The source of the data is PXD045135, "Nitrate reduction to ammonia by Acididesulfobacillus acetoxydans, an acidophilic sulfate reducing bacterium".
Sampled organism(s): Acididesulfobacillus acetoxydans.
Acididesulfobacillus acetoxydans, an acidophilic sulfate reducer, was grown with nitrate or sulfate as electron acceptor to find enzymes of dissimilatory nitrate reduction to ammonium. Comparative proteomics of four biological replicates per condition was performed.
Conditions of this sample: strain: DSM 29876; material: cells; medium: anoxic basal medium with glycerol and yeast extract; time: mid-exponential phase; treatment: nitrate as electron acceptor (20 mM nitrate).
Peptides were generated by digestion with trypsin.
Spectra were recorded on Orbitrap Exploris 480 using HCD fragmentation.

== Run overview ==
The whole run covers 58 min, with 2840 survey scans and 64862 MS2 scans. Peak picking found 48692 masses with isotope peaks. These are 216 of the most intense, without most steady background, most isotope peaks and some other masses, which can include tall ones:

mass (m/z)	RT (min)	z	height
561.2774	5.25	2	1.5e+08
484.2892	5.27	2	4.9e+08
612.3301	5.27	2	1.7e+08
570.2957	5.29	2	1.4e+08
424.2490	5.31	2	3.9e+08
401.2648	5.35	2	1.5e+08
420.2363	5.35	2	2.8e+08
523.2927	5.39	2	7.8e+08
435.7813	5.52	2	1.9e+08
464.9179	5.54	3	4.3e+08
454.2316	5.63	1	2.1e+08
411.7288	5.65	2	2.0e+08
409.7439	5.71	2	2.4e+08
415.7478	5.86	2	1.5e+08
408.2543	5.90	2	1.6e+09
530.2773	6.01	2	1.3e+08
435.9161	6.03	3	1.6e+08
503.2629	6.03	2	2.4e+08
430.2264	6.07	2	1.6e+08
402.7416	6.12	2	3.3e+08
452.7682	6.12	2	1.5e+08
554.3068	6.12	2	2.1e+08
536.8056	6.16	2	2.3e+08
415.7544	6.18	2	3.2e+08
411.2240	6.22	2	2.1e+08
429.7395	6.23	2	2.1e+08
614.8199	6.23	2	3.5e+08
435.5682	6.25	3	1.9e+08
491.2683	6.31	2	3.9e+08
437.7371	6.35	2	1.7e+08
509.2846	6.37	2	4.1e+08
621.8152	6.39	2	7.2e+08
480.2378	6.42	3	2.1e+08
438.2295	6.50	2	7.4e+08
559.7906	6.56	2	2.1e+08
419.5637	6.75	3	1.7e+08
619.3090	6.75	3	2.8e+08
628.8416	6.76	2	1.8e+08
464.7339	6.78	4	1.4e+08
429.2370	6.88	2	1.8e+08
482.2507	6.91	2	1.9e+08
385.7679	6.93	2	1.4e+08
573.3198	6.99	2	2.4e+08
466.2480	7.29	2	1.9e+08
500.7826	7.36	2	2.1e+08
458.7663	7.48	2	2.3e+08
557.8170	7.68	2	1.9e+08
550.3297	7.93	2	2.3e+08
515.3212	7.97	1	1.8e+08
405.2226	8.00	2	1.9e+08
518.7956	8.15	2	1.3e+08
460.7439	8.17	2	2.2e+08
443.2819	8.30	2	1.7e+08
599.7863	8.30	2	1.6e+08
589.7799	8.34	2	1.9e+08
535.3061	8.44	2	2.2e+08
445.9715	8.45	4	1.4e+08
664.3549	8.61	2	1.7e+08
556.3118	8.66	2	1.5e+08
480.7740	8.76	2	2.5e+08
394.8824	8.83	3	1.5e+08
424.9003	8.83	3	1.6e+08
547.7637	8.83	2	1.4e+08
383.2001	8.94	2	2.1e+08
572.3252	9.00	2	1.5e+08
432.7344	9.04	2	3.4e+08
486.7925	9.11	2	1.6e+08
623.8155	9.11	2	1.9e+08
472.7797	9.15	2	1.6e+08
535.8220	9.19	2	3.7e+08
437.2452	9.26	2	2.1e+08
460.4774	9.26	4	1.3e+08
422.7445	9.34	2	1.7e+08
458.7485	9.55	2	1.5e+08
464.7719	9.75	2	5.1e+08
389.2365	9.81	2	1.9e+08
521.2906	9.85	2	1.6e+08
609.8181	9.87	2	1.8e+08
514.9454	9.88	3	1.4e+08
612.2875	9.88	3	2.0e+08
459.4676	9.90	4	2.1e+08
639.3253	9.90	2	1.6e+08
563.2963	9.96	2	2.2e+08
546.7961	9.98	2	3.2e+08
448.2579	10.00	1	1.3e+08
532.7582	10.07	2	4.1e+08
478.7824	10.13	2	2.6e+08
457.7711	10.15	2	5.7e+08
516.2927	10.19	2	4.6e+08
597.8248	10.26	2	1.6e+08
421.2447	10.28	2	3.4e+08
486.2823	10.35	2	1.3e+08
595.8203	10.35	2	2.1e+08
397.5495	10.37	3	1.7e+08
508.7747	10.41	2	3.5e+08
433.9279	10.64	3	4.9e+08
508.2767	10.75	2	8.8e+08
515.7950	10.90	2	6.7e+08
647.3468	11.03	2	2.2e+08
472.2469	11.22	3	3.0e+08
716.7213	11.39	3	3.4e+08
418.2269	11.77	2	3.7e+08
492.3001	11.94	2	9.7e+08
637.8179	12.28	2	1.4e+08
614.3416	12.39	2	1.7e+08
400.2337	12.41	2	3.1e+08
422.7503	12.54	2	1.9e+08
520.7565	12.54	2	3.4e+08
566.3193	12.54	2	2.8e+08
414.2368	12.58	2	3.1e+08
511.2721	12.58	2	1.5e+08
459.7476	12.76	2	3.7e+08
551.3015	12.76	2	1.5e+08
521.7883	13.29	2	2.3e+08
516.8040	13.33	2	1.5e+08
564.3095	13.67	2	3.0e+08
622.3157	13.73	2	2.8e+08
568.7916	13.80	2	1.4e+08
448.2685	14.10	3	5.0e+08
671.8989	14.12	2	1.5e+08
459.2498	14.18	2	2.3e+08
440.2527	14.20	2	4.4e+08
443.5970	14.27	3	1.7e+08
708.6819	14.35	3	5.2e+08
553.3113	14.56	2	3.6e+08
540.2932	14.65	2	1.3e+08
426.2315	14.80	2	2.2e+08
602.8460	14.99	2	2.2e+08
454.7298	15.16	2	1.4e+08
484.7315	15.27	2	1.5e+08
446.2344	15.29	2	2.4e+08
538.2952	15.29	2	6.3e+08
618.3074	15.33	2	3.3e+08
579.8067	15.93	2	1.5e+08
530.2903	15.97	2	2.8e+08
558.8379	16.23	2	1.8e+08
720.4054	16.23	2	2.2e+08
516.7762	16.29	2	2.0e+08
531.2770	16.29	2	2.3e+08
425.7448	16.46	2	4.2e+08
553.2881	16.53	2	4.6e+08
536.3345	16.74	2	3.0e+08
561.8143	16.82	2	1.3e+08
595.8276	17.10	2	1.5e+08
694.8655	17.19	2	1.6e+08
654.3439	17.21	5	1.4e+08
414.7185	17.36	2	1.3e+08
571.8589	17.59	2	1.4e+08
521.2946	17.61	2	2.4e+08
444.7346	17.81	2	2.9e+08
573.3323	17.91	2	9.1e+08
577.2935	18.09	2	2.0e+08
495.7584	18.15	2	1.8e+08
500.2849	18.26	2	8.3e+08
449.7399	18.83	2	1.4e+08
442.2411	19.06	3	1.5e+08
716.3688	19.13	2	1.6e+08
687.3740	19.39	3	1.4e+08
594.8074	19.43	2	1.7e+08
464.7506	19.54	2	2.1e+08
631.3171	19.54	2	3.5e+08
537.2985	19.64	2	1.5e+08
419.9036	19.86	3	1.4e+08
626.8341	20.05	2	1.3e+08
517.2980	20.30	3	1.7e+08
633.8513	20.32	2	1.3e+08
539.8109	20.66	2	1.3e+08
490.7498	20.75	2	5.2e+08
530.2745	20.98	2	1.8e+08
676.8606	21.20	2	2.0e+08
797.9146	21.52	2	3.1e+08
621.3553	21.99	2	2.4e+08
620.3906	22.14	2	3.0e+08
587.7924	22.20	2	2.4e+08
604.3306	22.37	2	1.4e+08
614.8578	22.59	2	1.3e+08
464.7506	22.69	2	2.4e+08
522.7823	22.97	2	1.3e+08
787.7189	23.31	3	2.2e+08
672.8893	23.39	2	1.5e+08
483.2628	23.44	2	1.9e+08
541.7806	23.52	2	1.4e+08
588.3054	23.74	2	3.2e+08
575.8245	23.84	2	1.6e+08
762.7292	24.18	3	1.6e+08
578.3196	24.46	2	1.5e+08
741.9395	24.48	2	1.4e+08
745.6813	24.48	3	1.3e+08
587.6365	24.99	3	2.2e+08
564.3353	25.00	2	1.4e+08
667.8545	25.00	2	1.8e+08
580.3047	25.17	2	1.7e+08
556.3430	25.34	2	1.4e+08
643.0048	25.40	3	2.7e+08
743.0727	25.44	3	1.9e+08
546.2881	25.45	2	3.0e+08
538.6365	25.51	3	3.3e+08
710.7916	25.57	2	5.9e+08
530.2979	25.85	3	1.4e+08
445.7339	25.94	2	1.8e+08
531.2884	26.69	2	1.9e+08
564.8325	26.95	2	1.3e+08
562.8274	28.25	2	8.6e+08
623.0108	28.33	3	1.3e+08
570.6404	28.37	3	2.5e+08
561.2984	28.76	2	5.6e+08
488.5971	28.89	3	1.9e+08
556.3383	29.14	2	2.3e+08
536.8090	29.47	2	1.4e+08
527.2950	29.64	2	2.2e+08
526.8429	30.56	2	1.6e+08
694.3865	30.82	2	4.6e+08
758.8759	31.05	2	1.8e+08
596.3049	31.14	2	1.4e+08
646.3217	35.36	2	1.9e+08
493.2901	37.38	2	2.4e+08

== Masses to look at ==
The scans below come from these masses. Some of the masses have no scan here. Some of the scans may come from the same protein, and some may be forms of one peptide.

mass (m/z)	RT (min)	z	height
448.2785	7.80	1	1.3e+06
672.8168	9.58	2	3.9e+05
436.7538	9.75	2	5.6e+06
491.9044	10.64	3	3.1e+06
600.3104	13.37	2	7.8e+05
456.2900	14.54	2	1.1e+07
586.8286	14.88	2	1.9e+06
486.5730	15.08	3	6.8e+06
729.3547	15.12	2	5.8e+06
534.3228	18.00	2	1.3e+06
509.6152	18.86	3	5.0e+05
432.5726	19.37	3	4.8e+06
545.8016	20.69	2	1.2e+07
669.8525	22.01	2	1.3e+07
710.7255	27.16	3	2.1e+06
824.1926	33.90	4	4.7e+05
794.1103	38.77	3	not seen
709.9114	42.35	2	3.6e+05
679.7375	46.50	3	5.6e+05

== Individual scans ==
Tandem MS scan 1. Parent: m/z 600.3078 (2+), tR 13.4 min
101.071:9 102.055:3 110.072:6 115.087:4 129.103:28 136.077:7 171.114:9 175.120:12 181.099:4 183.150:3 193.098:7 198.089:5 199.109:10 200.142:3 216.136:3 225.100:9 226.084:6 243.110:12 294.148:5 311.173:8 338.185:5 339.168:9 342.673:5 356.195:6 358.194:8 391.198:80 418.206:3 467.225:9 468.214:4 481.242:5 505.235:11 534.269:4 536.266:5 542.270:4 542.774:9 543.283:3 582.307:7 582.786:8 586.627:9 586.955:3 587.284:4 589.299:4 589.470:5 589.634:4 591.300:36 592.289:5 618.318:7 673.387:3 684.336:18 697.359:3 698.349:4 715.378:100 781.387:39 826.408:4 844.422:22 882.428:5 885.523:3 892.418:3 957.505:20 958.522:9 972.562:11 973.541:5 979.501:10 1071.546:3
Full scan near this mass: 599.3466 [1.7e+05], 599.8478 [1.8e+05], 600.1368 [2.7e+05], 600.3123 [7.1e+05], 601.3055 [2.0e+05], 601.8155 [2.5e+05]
Fragment matches:
101.071 → a1+
102.055 → Imm-E
175.120 → y1+
225.100 → b2-H2O+
226.084 → b2-NH3+
243.110 → b2+
338.185 → b3-H2O+
339.168 → b3-NH3+
356.195 → b3+
358.194 → y6++
418.206 → y3+
467.225 → b4-H2O+
468.214 → b4-NH3+
505.235 → y4+
591.300 → p-H2O++
618.318 → y5+
697.359 → y6-H2O+
698.349 → y6-NH3+
715.378 → y6+
826.408 → y7-H2O+
844.422 → y7+
957.505 → y8+
1071.546 → y9+
Putative peptide: QNLEPLSNER [99%]

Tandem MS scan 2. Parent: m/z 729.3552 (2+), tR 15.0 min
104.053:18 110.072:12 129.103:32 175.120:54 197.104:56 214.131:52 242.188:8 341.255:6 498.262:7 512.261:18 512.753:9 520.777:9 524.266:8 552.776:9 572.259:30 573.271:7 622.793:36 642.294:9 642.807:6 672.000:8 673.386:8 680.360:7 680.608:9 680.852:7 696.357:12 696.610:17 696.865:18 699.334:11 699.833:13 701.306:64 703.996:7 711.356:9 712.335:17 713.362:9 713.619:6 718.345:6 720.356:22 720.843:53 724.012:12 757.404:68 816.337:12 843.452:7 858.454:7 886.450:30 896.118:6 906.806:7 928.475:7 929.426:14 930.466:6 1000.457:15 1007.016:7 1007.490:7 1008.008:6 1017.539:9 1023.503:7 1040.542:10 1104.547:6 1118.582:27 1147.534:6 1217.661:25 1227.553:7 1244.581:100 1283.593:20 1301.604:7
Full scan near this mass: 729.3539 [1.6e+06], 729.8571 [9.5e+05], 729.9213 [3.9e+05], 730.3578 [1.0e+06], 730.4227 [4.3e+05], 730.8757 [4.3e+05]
Fragment matches:
104.053 → Imm-M
110.072 → Imm-H
175.120 → y1+
197.104 → b2-NH3+
214.131 → b2+
512.261 → b9++
572.259 → y4+
622.793 → y10++
642.294 → b11++
701.306 → y5+
720.356 → p-H2O++
720.843 → p-NH3++
757.404 → b7+
816.337 → y6+
858.454 → a8+
886.450 → b8+
929.426 → y7+
1000.457 → y8+
1023.503 → b9+
1147.534 → y9+
1227.553 → y10-NH3+
1244.581 → y10+
1283.593 → b11+
Putative peptide: GRPFALDEHMER [99%]
Looks chimeric with: IKVTSSIQGEQIR, 2+, precursor 729.92. Ions: b2+ 242.188, b3+ 341.255, y9+ 1017.539, y10+ 1118.582, y11+ 1217.661

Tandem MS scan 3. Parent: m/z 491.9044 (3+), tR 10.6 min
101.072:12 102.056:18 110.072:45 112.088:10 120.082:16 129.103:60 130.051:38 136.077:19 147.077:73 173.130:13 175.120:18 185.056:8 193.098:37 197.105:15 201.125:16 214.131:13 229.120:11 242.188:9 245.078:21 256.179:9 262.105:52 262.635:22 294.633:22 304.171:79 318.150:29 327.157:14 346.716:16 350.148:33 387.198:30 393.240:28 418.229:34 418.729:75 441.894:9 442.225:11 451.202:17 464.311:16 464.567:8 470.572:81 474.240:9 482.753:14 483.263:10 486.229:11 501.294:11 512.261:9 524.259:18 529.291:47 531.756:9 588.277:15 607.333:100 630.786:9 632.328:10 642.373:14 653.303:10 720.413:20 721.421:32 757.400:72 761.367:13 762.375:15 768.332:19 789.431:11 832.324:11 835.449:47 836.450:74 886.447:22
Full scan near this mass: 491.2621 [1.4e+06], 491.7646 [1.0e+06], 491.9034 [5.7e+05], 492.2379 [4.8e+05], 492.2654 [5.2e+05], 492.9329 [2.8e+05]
Relative to scan 2, the neutral mass is about 16.00 Da heavier. Recurring here: that scan's b2+, b7+, b8+, b9++ and y1+. Moved by the same mass, divided by the ion's charge: scan 2's y6+ to 832.324, y10++ to 630.786.
Fragment matches:
102.056 → Imm-E
110.072 → Imm-H
112.088 → Imm-R-NH3
120.082 → Imm-F
175.120 → y1+
197.105 → b2-NH3+
214.131 → b2+
262.635 → y4-CH4SO++
294.633 → y4++
350.148 → y5-H2O++
387.198 → y3-CH4SO+
451.202 → y3+
470.572 → p-CH4SO+++
486.229 → p-NH3+++
501.294 → a5+
512.261 → b9++
524.259 → y4-CH4SO+
529.291 → b5+
630.786 → y10++
642.373 → b6+
653.303 → y5-CH4SO+
757.400 → b7+
768.332 → y6-CH4SO+
832.324 → y6+
886.447 → b8+
Putative peptide: GRPFALDEHM[+15.9949]ER [99%]

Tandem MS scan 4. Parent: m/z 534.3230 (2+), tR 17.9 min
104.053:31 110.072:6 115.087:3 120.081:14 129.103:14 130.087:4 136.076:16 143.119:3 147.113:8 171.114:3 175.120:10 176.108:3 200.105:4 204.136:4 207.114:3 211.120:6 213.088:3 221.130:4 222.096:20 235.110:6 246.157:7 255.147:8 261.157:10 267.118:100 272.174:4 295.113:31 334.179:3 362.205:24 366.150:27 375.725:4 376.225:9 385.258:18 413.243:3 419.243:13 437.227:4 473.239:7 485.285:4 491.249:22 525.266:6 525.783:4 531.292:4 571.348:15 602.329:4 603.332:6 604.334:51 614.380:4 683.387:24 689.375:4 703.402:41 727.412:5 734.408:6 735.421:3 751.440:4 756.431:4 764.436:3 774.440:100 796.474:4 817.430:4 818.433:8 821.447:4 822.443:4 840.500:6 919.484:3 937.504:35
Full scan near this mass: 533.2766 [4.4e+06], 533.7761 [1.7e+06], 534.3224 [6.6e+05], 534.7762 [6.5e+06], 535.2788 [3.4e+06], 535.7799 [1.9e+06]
Fragment matches: none made
Putative peptide: not identified
Several fragments fit a peptide of similar m/z: MYAVIETGGK, 2+, precursor 534.78. Ions: y1+ 147.113, y2+ 204.136, y3+ 261.157, b2+ 295.113, y4+ 362.205, b3+ 366.150, y5+ 491.249, y6+ 604.334, y7+ 703.402, y8+ 774.440, y9+ 937.504

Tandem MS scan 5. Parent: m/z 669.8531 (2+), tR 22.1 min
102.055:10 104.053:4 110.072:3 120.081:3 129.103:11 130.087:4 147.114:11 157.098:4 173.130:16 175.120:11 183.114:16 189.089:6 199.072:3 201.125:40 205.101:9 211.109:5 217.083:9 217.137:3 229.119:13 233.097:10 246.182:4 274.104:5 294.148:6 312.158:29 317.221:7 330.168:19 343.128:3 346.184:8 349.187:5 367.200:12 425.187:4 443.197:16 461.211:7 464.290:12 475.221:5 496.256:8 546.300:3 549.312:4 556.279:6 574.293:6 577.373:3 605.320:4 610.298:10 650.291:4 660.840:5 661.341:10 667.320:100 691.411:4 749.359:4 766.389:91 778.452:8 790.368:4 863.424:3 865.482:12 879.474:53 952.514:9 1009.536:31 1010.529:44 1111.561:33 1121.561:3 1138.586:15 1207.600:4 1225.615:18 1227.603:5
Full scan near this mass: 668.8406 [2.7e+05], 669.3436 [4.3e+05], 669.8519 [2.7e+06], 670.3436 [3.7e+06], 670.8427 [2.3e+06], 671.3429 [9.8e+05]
Fragment matches:
102.055 → Imm-E
120.081 → Imm-F
129.103 → y1-H2O+
130.087 → y1-NH3+
147.114 → y1+
173.130 → a2+
183.114 → b2-H2O+
201.125 → b2+
246.182 → y2+
274.104 → internal SEG
312.158 → b3-H2O+
317.221 → y3+
330.168 → b3+
464.290 → y4+
577.373 → y5+
661.341 → p-NH3++
691.411 → y6+
778.452 → y7+
865.482 → y8+
952.514 → y9+
1009.536 → y10+
1121.561 → y11-NH3+
1138.586 → y11+
1207.600 → y12-H2O+
1225.615 → y12+
Putative peptide: ISEGSSSNIFAVK [99%]

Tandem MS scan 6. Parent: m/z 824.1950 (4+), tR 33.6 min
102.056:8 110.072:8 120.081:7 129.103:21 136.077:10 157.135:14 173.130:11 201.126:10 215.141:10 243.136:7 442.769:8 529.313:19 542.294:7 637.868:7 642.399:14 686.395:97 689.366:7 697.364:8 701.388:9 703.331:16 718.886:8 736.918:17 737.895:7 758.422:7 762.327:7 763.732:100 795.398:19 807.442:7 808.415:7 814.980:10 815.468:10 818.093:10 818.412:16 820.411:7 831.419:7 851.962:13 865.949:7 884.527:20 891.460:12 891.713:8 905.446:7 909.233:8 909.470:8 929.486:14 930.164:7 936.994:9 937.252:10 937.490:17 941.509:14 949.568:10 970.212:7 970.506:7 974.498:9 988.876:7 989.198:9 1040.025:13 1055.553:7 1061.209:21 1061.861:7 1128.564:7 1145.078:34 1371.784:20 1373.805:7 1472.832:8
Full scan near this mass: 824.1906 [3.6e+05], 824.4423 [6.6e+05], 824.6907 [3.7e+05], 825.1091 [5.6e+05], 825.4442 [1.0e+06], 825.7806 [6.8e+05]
Fragment matches:
102.056 → Imm-E
110.072 → Imm-H
120.081 → Imm-F
173.130 → a2+
201.126 → b2+
529.313 → y5+
637.868 → y12++
642.399 → y6+
686.395 → y13++
701.388 → y20+++
736.918 → y14++
762.327 → b8+
949.568 → y9+
988.876 → y29+++
1371.784 → y13+
1472.832 → y14+
Putative peptide: ISEGSSSNIFAVKDGVMVTPPLDGHILPGVTR [90%]

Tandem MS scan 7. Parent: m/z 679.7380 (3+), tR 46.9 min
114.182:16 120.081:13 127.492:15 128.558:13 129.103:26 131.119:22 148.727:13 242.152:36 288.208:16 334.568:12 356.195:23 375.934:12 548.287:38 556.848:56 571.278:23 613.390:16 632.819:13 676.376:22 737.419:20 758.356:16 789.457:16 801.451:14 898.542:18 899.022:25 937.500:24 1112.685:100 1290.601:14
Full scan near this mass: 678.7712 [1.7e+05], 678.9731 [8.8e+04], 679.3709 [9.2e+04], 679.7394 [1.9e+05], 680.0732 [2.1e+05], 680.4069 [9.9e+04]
Fragment matches:
120.081 → Imm-F
242.152 → b2+
356.195 → b3+
548.287 → y4+
556.848 → y9++
613.390 → y10++
676.376 → y5+
789.457 → y6+
1112.685 → y9+
Putative peptide: LQNLDDLLPILLKPEFR [90%]

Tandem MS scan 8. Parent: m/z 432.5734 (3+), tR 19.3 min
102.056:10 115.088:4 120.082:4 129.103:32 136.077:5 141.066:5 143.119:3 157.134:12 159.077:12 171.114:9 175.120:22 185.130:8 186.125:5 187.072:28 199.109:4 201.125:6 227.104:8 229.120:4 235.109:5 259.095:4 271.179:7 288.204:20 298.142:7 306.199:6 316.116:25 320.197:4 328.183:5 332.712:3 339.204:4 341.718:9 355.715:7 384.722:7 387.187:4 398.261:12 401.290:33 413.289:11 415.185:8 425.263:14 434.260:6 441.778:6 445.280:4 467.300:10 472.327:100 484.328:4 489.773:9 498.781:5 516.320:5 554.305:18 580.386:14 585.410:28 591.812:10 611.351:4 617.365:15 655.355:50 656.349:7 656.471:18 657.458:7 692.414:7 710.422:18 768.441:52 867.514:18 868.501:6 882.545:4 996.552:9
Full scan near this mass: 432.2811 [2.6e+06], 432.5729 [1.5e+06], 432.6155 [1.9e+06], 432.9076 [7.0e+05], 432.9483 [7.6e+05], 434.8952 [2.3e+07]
Fragment matches:
102.056 → Imm-E
143.119 → a2+
171.114 → b2+
175.120 → y1+
271.179 → y2-NH3+
288.204 → y2+
316.116 → internal GEE
328.183 → y5++
384.722 → y6++
415.185 → internal GEEV
425.263 → y3+
434.260 → y7++
489.773 → y8-H2O++
498.781 → y8++
554.305 → y4+
591.812 → y10++
655.355 → y5+
768.441 → y6+
867.514 → y7+
996.552 → y8+
Putative peptide: IGEEVLTEHIR [99%]
Looks chimeric with: GKKVPEALAILR, 3+, precursor 432.28. Ions: b2+ 186.125, y3+ 401.290, b4+ 413.289, y4+ 472.327, y5+ 585.410, b7+ 710.422, y8+ 882.545

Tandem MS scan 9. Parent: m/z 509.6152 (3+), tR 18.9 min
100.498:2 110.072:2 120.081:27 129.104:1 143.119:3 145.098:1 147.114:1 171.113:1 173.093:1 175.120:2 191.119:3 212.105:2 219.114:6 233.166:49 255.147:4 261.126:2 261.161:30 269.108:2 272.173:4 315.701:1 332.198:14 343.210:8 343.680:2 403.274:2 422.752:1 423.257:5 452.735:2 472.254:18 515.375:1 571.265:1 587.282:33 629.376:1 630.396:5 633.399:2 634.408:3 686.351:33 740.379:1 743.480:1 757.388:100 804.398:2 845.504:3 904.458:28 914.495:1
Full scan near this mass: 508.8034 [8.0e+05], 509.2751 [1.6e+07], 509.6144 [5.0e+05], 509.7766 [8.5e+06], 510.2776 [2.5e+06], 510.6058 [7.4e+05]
Fragment matches:
110.072 → Imm-H
175.120 → y1+
269.108 → b2+
315.701 → y5++
515.375 → y4+
630.396 → y5+
743.480 → y6+
Putative peptide: MHLDGQTIDVIKR as its M+1 isotope [75%]

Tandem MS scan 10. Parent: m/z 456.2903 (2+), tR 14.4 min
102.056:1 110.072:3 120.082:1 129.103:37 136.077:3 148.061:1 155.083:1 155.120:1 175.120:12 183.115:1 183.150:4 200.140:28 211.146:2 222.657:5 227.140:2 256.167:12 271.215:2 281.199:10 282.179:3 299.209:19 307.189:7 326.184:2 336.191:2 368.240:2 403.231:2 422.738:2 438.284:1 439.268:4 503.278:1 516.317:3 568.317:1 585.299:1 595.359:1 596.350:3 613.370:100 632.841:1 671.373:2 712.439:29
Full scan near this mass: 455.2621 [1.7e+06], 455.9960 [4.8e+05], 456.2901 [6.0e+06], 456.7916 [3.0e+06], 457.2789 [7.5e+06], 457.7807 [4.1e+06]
Fragment matches:
175.120 → y1+
183.115 → b2-NH3+
183.150 → internal PL-CO
200.140 → b2+
211.146 → internal PL
271.215 → a3+
281.199 → b3-H2O+
282.179 → b3-NH3+
299.209 → b3+
307.189 → y5++
403.231 → y3+
516.317 → y4+
595.359 → y5-H2O+
613.370 → y5+
712.439 → y6+
Putative peptide: AKVPLLDR [99%]

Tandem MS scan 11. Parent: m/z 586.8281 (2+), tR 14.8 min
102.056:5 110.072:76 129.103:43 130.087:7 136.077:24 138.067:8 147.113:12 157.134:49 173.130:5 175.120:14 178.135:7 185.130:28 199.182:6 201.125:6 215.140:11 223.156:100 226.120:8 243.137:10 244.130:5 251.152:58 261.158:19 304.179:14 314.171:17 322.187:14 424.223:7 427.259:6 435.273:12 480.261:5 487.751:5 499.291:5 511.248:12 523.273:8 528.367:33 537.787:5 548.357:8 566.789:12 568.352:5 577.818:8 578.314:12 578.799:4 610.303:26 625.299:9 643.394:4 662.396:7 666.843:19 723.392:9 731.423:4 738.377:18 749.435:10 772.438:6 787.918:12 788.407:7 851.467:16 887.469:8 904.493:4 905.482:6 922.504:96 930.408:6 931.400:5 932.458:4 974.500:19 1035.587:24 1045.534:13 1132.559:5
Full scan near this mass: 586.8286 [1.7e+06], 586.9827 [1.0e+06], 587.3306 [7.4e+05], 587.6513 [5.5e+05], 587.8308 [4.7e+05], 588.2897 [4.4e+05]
Fragment matches:
110.072 → Imm-H
129.103 → y1-H2O+
130.087 → y1-NH3+
136.077 → Imm-Y
147.113 → y1+
223.156 → a2+
244.130 → y2-NH3+
251.152 → b2+
261.158 → y2+
304.179 → b3-H2O+
322.187 → b3+
424.223 → y3+
435.273 → b4+
511.248 → y4+
548.357 → b5+
577.818 → p-H2O++
578.314 → p-NH3++
625.299 → y5+
662.396 → b6+
731.423 → b7-H2O+
738.377 → y6+
749.435 → b7+
851.467 → y7+
904.493 → y8-H2O+
905.482 → y8-NH3+
922.504 → y8+
1035.587 → y9+
Putative peptide: HIAILNSYNK [99%]
Looks chimeric with: AIEILSSASDEDPKKR, 3+, precursor 586.98. Ions: y1+ 175.120, b2+ 185.130, b3+ 314.171, b4+ 427.259, y4+ 528.367, y5+ 643.394, y6+ 772.438, y8+ 974.500, y9+ 1045.534, y10+ 1132.559

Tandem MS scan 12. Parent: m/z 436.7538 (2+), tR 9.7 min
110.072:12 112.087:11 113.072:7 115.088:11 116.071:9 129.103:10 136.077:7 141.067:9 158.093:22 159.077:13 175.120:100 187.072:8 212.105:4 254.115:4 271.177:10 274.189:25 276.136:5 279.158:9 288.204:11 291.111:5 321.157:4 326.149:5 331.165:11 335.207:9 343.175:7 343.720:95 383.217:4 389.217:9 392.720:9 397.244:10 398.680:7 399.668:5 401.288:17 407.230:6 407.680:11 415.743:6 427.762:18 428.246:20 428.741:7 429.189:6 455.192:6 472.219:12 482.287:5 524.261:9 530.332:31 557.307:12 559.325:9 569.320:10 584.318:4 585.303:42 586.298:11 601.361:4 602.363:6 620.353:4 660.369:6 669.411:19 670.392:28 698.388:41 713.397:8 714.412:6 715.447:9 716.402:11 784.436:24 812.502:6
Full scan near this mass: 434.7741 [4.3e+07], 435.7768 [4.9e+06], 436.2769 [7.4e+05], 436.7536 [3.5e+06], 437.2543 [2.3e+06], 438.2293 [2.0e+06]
Fragment matches:
112.087 → Imm-R-NH3
158.093 → y1-NH3+
175.120 → y1+
271.177 → y2-NH3+
288.204 → y2+
326.149 → b3-NH3+
343.175 → b3+
401.288 → y3+
428.246 → p-NH3++
455.192 → b4-NH3+
472.219 → b4+
530.332 → y4+
557.307 → a5+
585.303 → b5+
670.392 → a6+
698.388 → b6+
716.402 → y6+
Putative peptide: REGELIR [95%]

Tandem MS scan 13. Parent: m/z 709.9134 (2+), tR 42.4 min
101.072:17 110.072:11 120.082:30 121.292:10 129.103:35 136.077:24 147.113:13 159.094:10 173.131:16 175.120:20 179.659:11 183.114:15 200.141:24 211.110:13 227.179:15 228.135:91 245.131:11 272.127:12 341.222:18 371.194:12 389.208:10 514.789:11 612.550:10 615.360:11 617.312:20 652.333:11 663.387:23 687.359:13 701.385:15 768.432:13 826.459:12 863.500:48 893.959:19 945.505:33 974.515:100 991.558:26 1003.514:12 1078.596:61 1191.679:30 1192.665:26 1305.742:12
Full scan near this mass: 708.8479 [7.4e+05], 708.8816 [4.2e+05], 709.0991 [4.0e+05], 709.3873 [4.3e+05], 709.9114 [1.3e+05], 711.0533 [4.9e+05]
Fragment matches:
101.072 → Imm-Q
120.082 → Imm-F
175.120 → y1+
200.141 → a2+
211.110 → b2-NH3+
228.135 → b2+
341.222 → b3+
663.387 → y5+
701.385 → p-NH3++
863.500 → y7+
991.558 → y8+
1078.596 → y9+
1191.679 → y10+
Putative peptide: INLSQSLFELVR [90%]

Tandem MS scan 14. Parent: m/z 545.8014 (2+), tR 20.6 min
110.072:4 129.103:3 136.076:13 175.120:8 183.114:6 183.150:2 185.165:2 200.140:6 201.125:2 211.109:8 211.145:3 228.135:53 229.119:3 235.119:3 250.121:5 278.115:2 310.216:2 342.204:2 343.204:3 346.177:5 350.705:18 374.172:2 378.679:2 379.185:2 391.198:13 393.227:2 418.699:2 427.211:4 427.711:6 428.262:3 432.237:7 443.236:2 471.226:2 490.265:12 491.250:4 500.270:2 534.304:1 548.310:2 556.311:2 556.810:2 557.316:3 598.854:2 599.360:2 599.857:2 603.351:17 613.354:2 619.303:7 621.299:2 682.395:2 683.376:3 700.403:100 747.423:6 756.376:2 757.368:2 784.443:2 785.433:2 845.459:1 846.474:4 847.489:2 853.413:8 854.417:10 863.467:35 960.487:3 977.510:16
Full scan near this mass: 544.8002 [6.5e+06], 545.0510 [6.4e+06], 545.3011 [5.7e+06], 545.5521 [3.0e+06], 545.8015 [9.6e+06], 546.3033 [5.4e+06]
Fragment matches:
136.076 → Imm-Y
175.120 → y1+
183.150 → internal PL-CO
200.140 → a2+
211.109 → b2-NH3+
211.145 → internal PL
228.135 → b2+
250.121 → internal NY-CO
278.115 → internal NY
310.216 → internal PLV
350.705 → y6++
374.172 → b3-NH3+
391.198 → b3+
432.237 → y7++
471.226 → b4-NH3+
490.265 → y4+
603.351 → y5+
682.395 → b6-H2O+
683.376 → b6-NH3+
700.403 → b6+
845.459 → y7-H2O+
863.467 → y7+
960.487 → y8-NH3+
977.510 → y8+
Putative peptide: INYPLVSER [99%]

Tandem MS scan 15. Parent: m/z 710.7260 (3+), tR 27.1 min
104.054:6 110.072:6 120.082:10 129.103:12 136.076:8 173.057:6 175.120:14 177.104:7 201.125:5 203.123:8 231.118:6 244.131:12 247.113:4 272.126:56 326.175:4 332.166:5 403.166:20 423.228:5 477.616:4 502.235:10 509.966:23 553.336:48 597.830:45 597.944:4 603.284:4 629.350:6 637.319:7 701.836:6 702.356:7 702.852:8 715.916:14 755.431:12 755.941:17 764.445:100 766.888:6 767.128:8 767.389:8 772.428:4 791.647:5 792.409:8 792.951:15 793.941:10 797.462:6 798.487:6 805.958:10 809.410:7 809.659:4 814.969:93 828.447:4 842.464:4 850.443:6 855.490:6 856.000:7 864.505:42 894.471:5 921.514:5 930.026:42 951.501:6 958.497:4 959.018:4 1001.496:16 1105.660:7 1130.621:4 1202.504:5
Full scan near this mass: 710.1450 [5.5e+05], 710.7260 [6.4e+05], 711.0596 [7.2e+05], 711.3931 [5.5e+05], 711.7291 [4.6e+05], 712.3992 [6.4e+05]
Fragment matches:
104.054 → Imm-M
110.072 → Imm-H
173.057 → b2+
175.120 → y1+
201.125 → internal VT
203.123 → internal VM-CO
231.118 → internal VM
244.131 → a3+
272.126 → b3+
326.175 → internal PLD
332.166 → internal MVT
403.166 → b4+
423.228 → internal PPLD
502.235 → b5+
553.336 → y10++
603.284 → b6+
715.916 → y13++
764.445 → y14++
805.958 → y15-H2O++
814.969 → y15++
855.490 → y16-H2O++
856.000 → y16-NH3++
864.505 → y16++
921.514 → y17-NH3++
930.026 → y17++
1105.660 → y10+
Putative peptide: DGVMVTPPLDGHILPGVTRR [90%]

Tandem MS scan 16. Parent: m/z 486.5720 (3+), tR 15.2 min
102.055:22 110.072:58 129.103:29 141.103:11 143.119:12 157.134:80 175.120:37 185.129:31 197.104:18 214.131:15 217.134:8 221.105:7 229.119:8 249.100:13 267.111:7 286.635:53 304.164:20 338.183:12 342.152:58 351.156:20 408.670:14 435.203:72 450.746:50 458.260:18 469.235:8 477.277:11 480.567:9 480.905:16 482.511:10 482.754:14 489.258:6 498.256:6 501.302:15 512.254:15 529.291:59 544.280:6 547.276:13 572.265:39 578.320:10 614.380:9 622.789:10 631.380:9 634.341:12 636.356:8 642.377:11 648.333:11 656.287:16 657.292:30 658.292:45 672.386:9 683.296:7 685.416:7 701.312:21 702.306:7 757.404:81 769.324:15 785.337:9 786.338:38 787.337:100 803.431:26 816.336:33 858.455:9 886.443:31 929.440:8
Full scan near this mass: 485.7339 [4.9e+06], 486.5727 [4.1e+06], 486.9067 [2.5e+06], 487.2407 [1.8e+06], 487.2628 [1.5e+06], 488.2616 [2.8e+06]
The same neutral mass as scan 2, in a different charge state and at about the same time. Recurring here: that scan's b7+, b8+, b9++, y1+, y4+, y5+, y6+ and y10++.
Fragment matches:
102.055 → Imm-E
110.072 → Imm-H
157.134 → internal AL-CO
175.120 → y1+
185.129 → internal AL
197.104 → b2-NH3+
214.131 → b2+
229.119 → internal LD
249.100 → internal EH-H2O
267.111 → internal EH
286.635 → y4++
304.164 → y2+
342.152 → y5-H2O++
351.156 → y5++
408.670 → y6++
435.203 → y3+
458.260 → b4+
480.567 → p-H2O+++
512.254 → b9++
529.291 → b5+
544.280 → internal PFALD
572.265 → y4+
614.380 → a6+
622.789 → y10++
642.377 → b6+
683.296 → y5-H2O+
701.312 → y5+
757.404 → b7+
816.336 → y6+
858.455 → a8+
886.443 → b8+
Putative peptide: GRPFALDEHMER [99%]

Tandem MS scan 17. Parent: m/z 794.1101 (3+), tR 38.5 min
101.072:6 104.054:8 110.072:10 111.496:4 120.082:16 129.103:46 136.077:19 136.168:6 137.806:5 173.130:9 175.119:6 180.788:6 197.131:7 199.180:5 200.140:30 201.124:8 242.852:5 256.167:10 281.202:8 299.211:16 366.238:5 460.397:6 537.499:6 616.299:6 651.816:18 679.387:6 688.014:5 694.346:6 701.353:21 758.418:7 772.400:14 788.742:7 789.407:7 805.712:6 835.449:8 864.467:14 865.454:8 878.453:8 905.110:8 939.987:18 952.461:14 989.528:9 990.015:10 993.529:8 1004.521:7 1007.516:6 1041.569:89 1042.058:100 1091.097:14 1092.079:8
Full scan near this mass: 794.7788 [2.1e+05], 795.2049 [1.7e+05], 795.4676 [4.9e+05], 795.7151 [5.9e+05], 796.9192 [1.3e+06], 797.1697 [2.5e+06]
Against scan 10, this peptide measures about 1468.74 Da heavier. Shared peaks include scan 10's b2+, b3+ and y1+. Shifted by that mass, divided by the ion's charge: that scan's y5++ to 1041.569 (y18++ here).
Fragment matches:
120.082 → Imm-F
136.077 → Imm-Y
175.119 → y1+
200.140 → b2+
281.202 → b3-H2O+
299.211 → b3+
679.387 → y5+
989.528 → y9-H2O+
1007.516 → y9+
1041.569 → y18++
1091.097 → y19++
Putative peptide: AKVPLLDRGYLFGDGVYEVLR [90%]

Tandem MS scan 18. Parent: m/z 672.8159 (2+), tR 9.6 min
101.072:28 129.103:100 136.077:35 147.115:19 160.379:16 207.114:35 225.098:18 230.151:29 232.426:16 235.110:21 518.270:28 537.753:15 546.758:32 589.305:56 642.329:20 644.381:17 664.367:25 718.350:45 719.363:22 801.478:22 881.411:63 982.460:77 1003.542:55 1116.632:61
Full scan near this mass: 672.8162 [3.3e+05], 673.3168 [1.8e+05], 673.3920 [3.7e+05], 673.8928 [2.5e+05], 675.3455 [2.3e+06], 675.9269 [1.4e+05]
Fragment matches:
101.072 → Imm-Q
136.077 → Imm-Y
207.114 → a2+
235.110 → b2+
518.270 → y5+
546.758 → y10-H2O++
589.305 → y6+
718.350 → y7+
881.411 → y8+
982.460 → y9+
Putative peptide: AYQTYEAGNTAR [99%]

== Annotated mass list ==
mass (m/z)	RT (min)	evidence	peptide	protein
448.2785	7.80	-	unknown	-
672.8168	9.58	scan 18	AYQTYEAGNTAR	DUF445 domain-containing protein (A0A8S0VW58)
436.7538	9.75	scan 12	REGELIR	recF
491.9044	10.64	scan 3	GRPFALDEHM[+15.9949]ER	D-alanine aminotransferase (A0A8S0VWN3)
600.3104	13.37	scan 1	QNLEPLSNER	DUF445 domain-containing protein (A0A8S0VW58)
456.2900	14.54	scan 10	AKVPLLDR	D-alanine aminotransferase (A0A8S0VWN3)
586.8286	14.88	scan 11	HIAILNSYNK	recF
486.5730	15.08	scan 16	GRPFALDEHMER	D-alanine aminotransferase (A0A8S0VWN3)
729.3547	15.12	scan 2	GRPFALDEHMER	D-alanine aminotransferase (A0A8S0VWN3)
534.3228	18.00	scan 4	unknown	-
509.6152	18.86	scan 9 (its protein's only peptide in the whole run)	MHLDGQTIDVIKR as its M+1 isotope (uncertain)	GrpB/Dephospho-CoA kinase (A0A8S0WQG4), if the peptide is right (rests on one peptide)
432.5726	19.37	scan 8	IGEEVLTEHIR	Uncharacterized protein (A0A8S0VXM3)
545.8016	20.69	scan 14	INYPLVSER	D-alanine aminotransferase (A0A8S0VWN3)
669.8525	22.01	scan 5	ISEGSSSNIFAVK	D-alanine aminotransferase (A0A8S0VWN3)
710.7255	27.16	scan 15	DGVMVTPPLDGHILPGVTRR	D-alanine aminotransferase (A0A8S0VWN3)
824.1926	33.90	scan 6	ISEGSSSNIFAVKDGVMVTPPLDGHILPGVTR	D-alanine aminotransferase (A0A8S0VWN3)
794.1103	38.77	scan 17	AKVPLLDRGYLFGDGVYEVLR	D-alanine aminotransferase (A0A8S0VWN3)
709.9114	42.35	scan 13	INLSQSLFELVR	DUF445 domain-containing protein (A0A8S0VW58)
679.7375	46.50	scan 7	LQNLDDLLPILLKPEFR	Uncharacterized protein (A0A8S0VXM3)

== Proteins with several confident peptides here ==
- Scans 1, 13 and 18: 3 peptides of DUF445 domain-containing protein (DEACI_1046, A0A8S0VW58). These scans cover residues 222-233, 286-297 and 392-401 of its 443 residues.
- Scans 2, 3, 5, 6, 10, 14, 15, 16 and 17: 7 peptides of D-alanine aminotransferase (DEACI_1381, A0A8S0VWN3). These scans cover residues 17-37, 41-52, 62-70 and 178-210 of its 283 residues.
- Scans 7 and 8: 2 peptides of Uncharacterized protein (DEACI_2579, A0A8S0VXM3). These scans cover residues 5-15 and 97-113 of its 154 residues.
- Scans 11 and 12: 2 peptides of DNA replication and repair protein RecF (recF, A0A8S0WL47). These scans cover residues 53-59 and 143-152 of its 361 residues.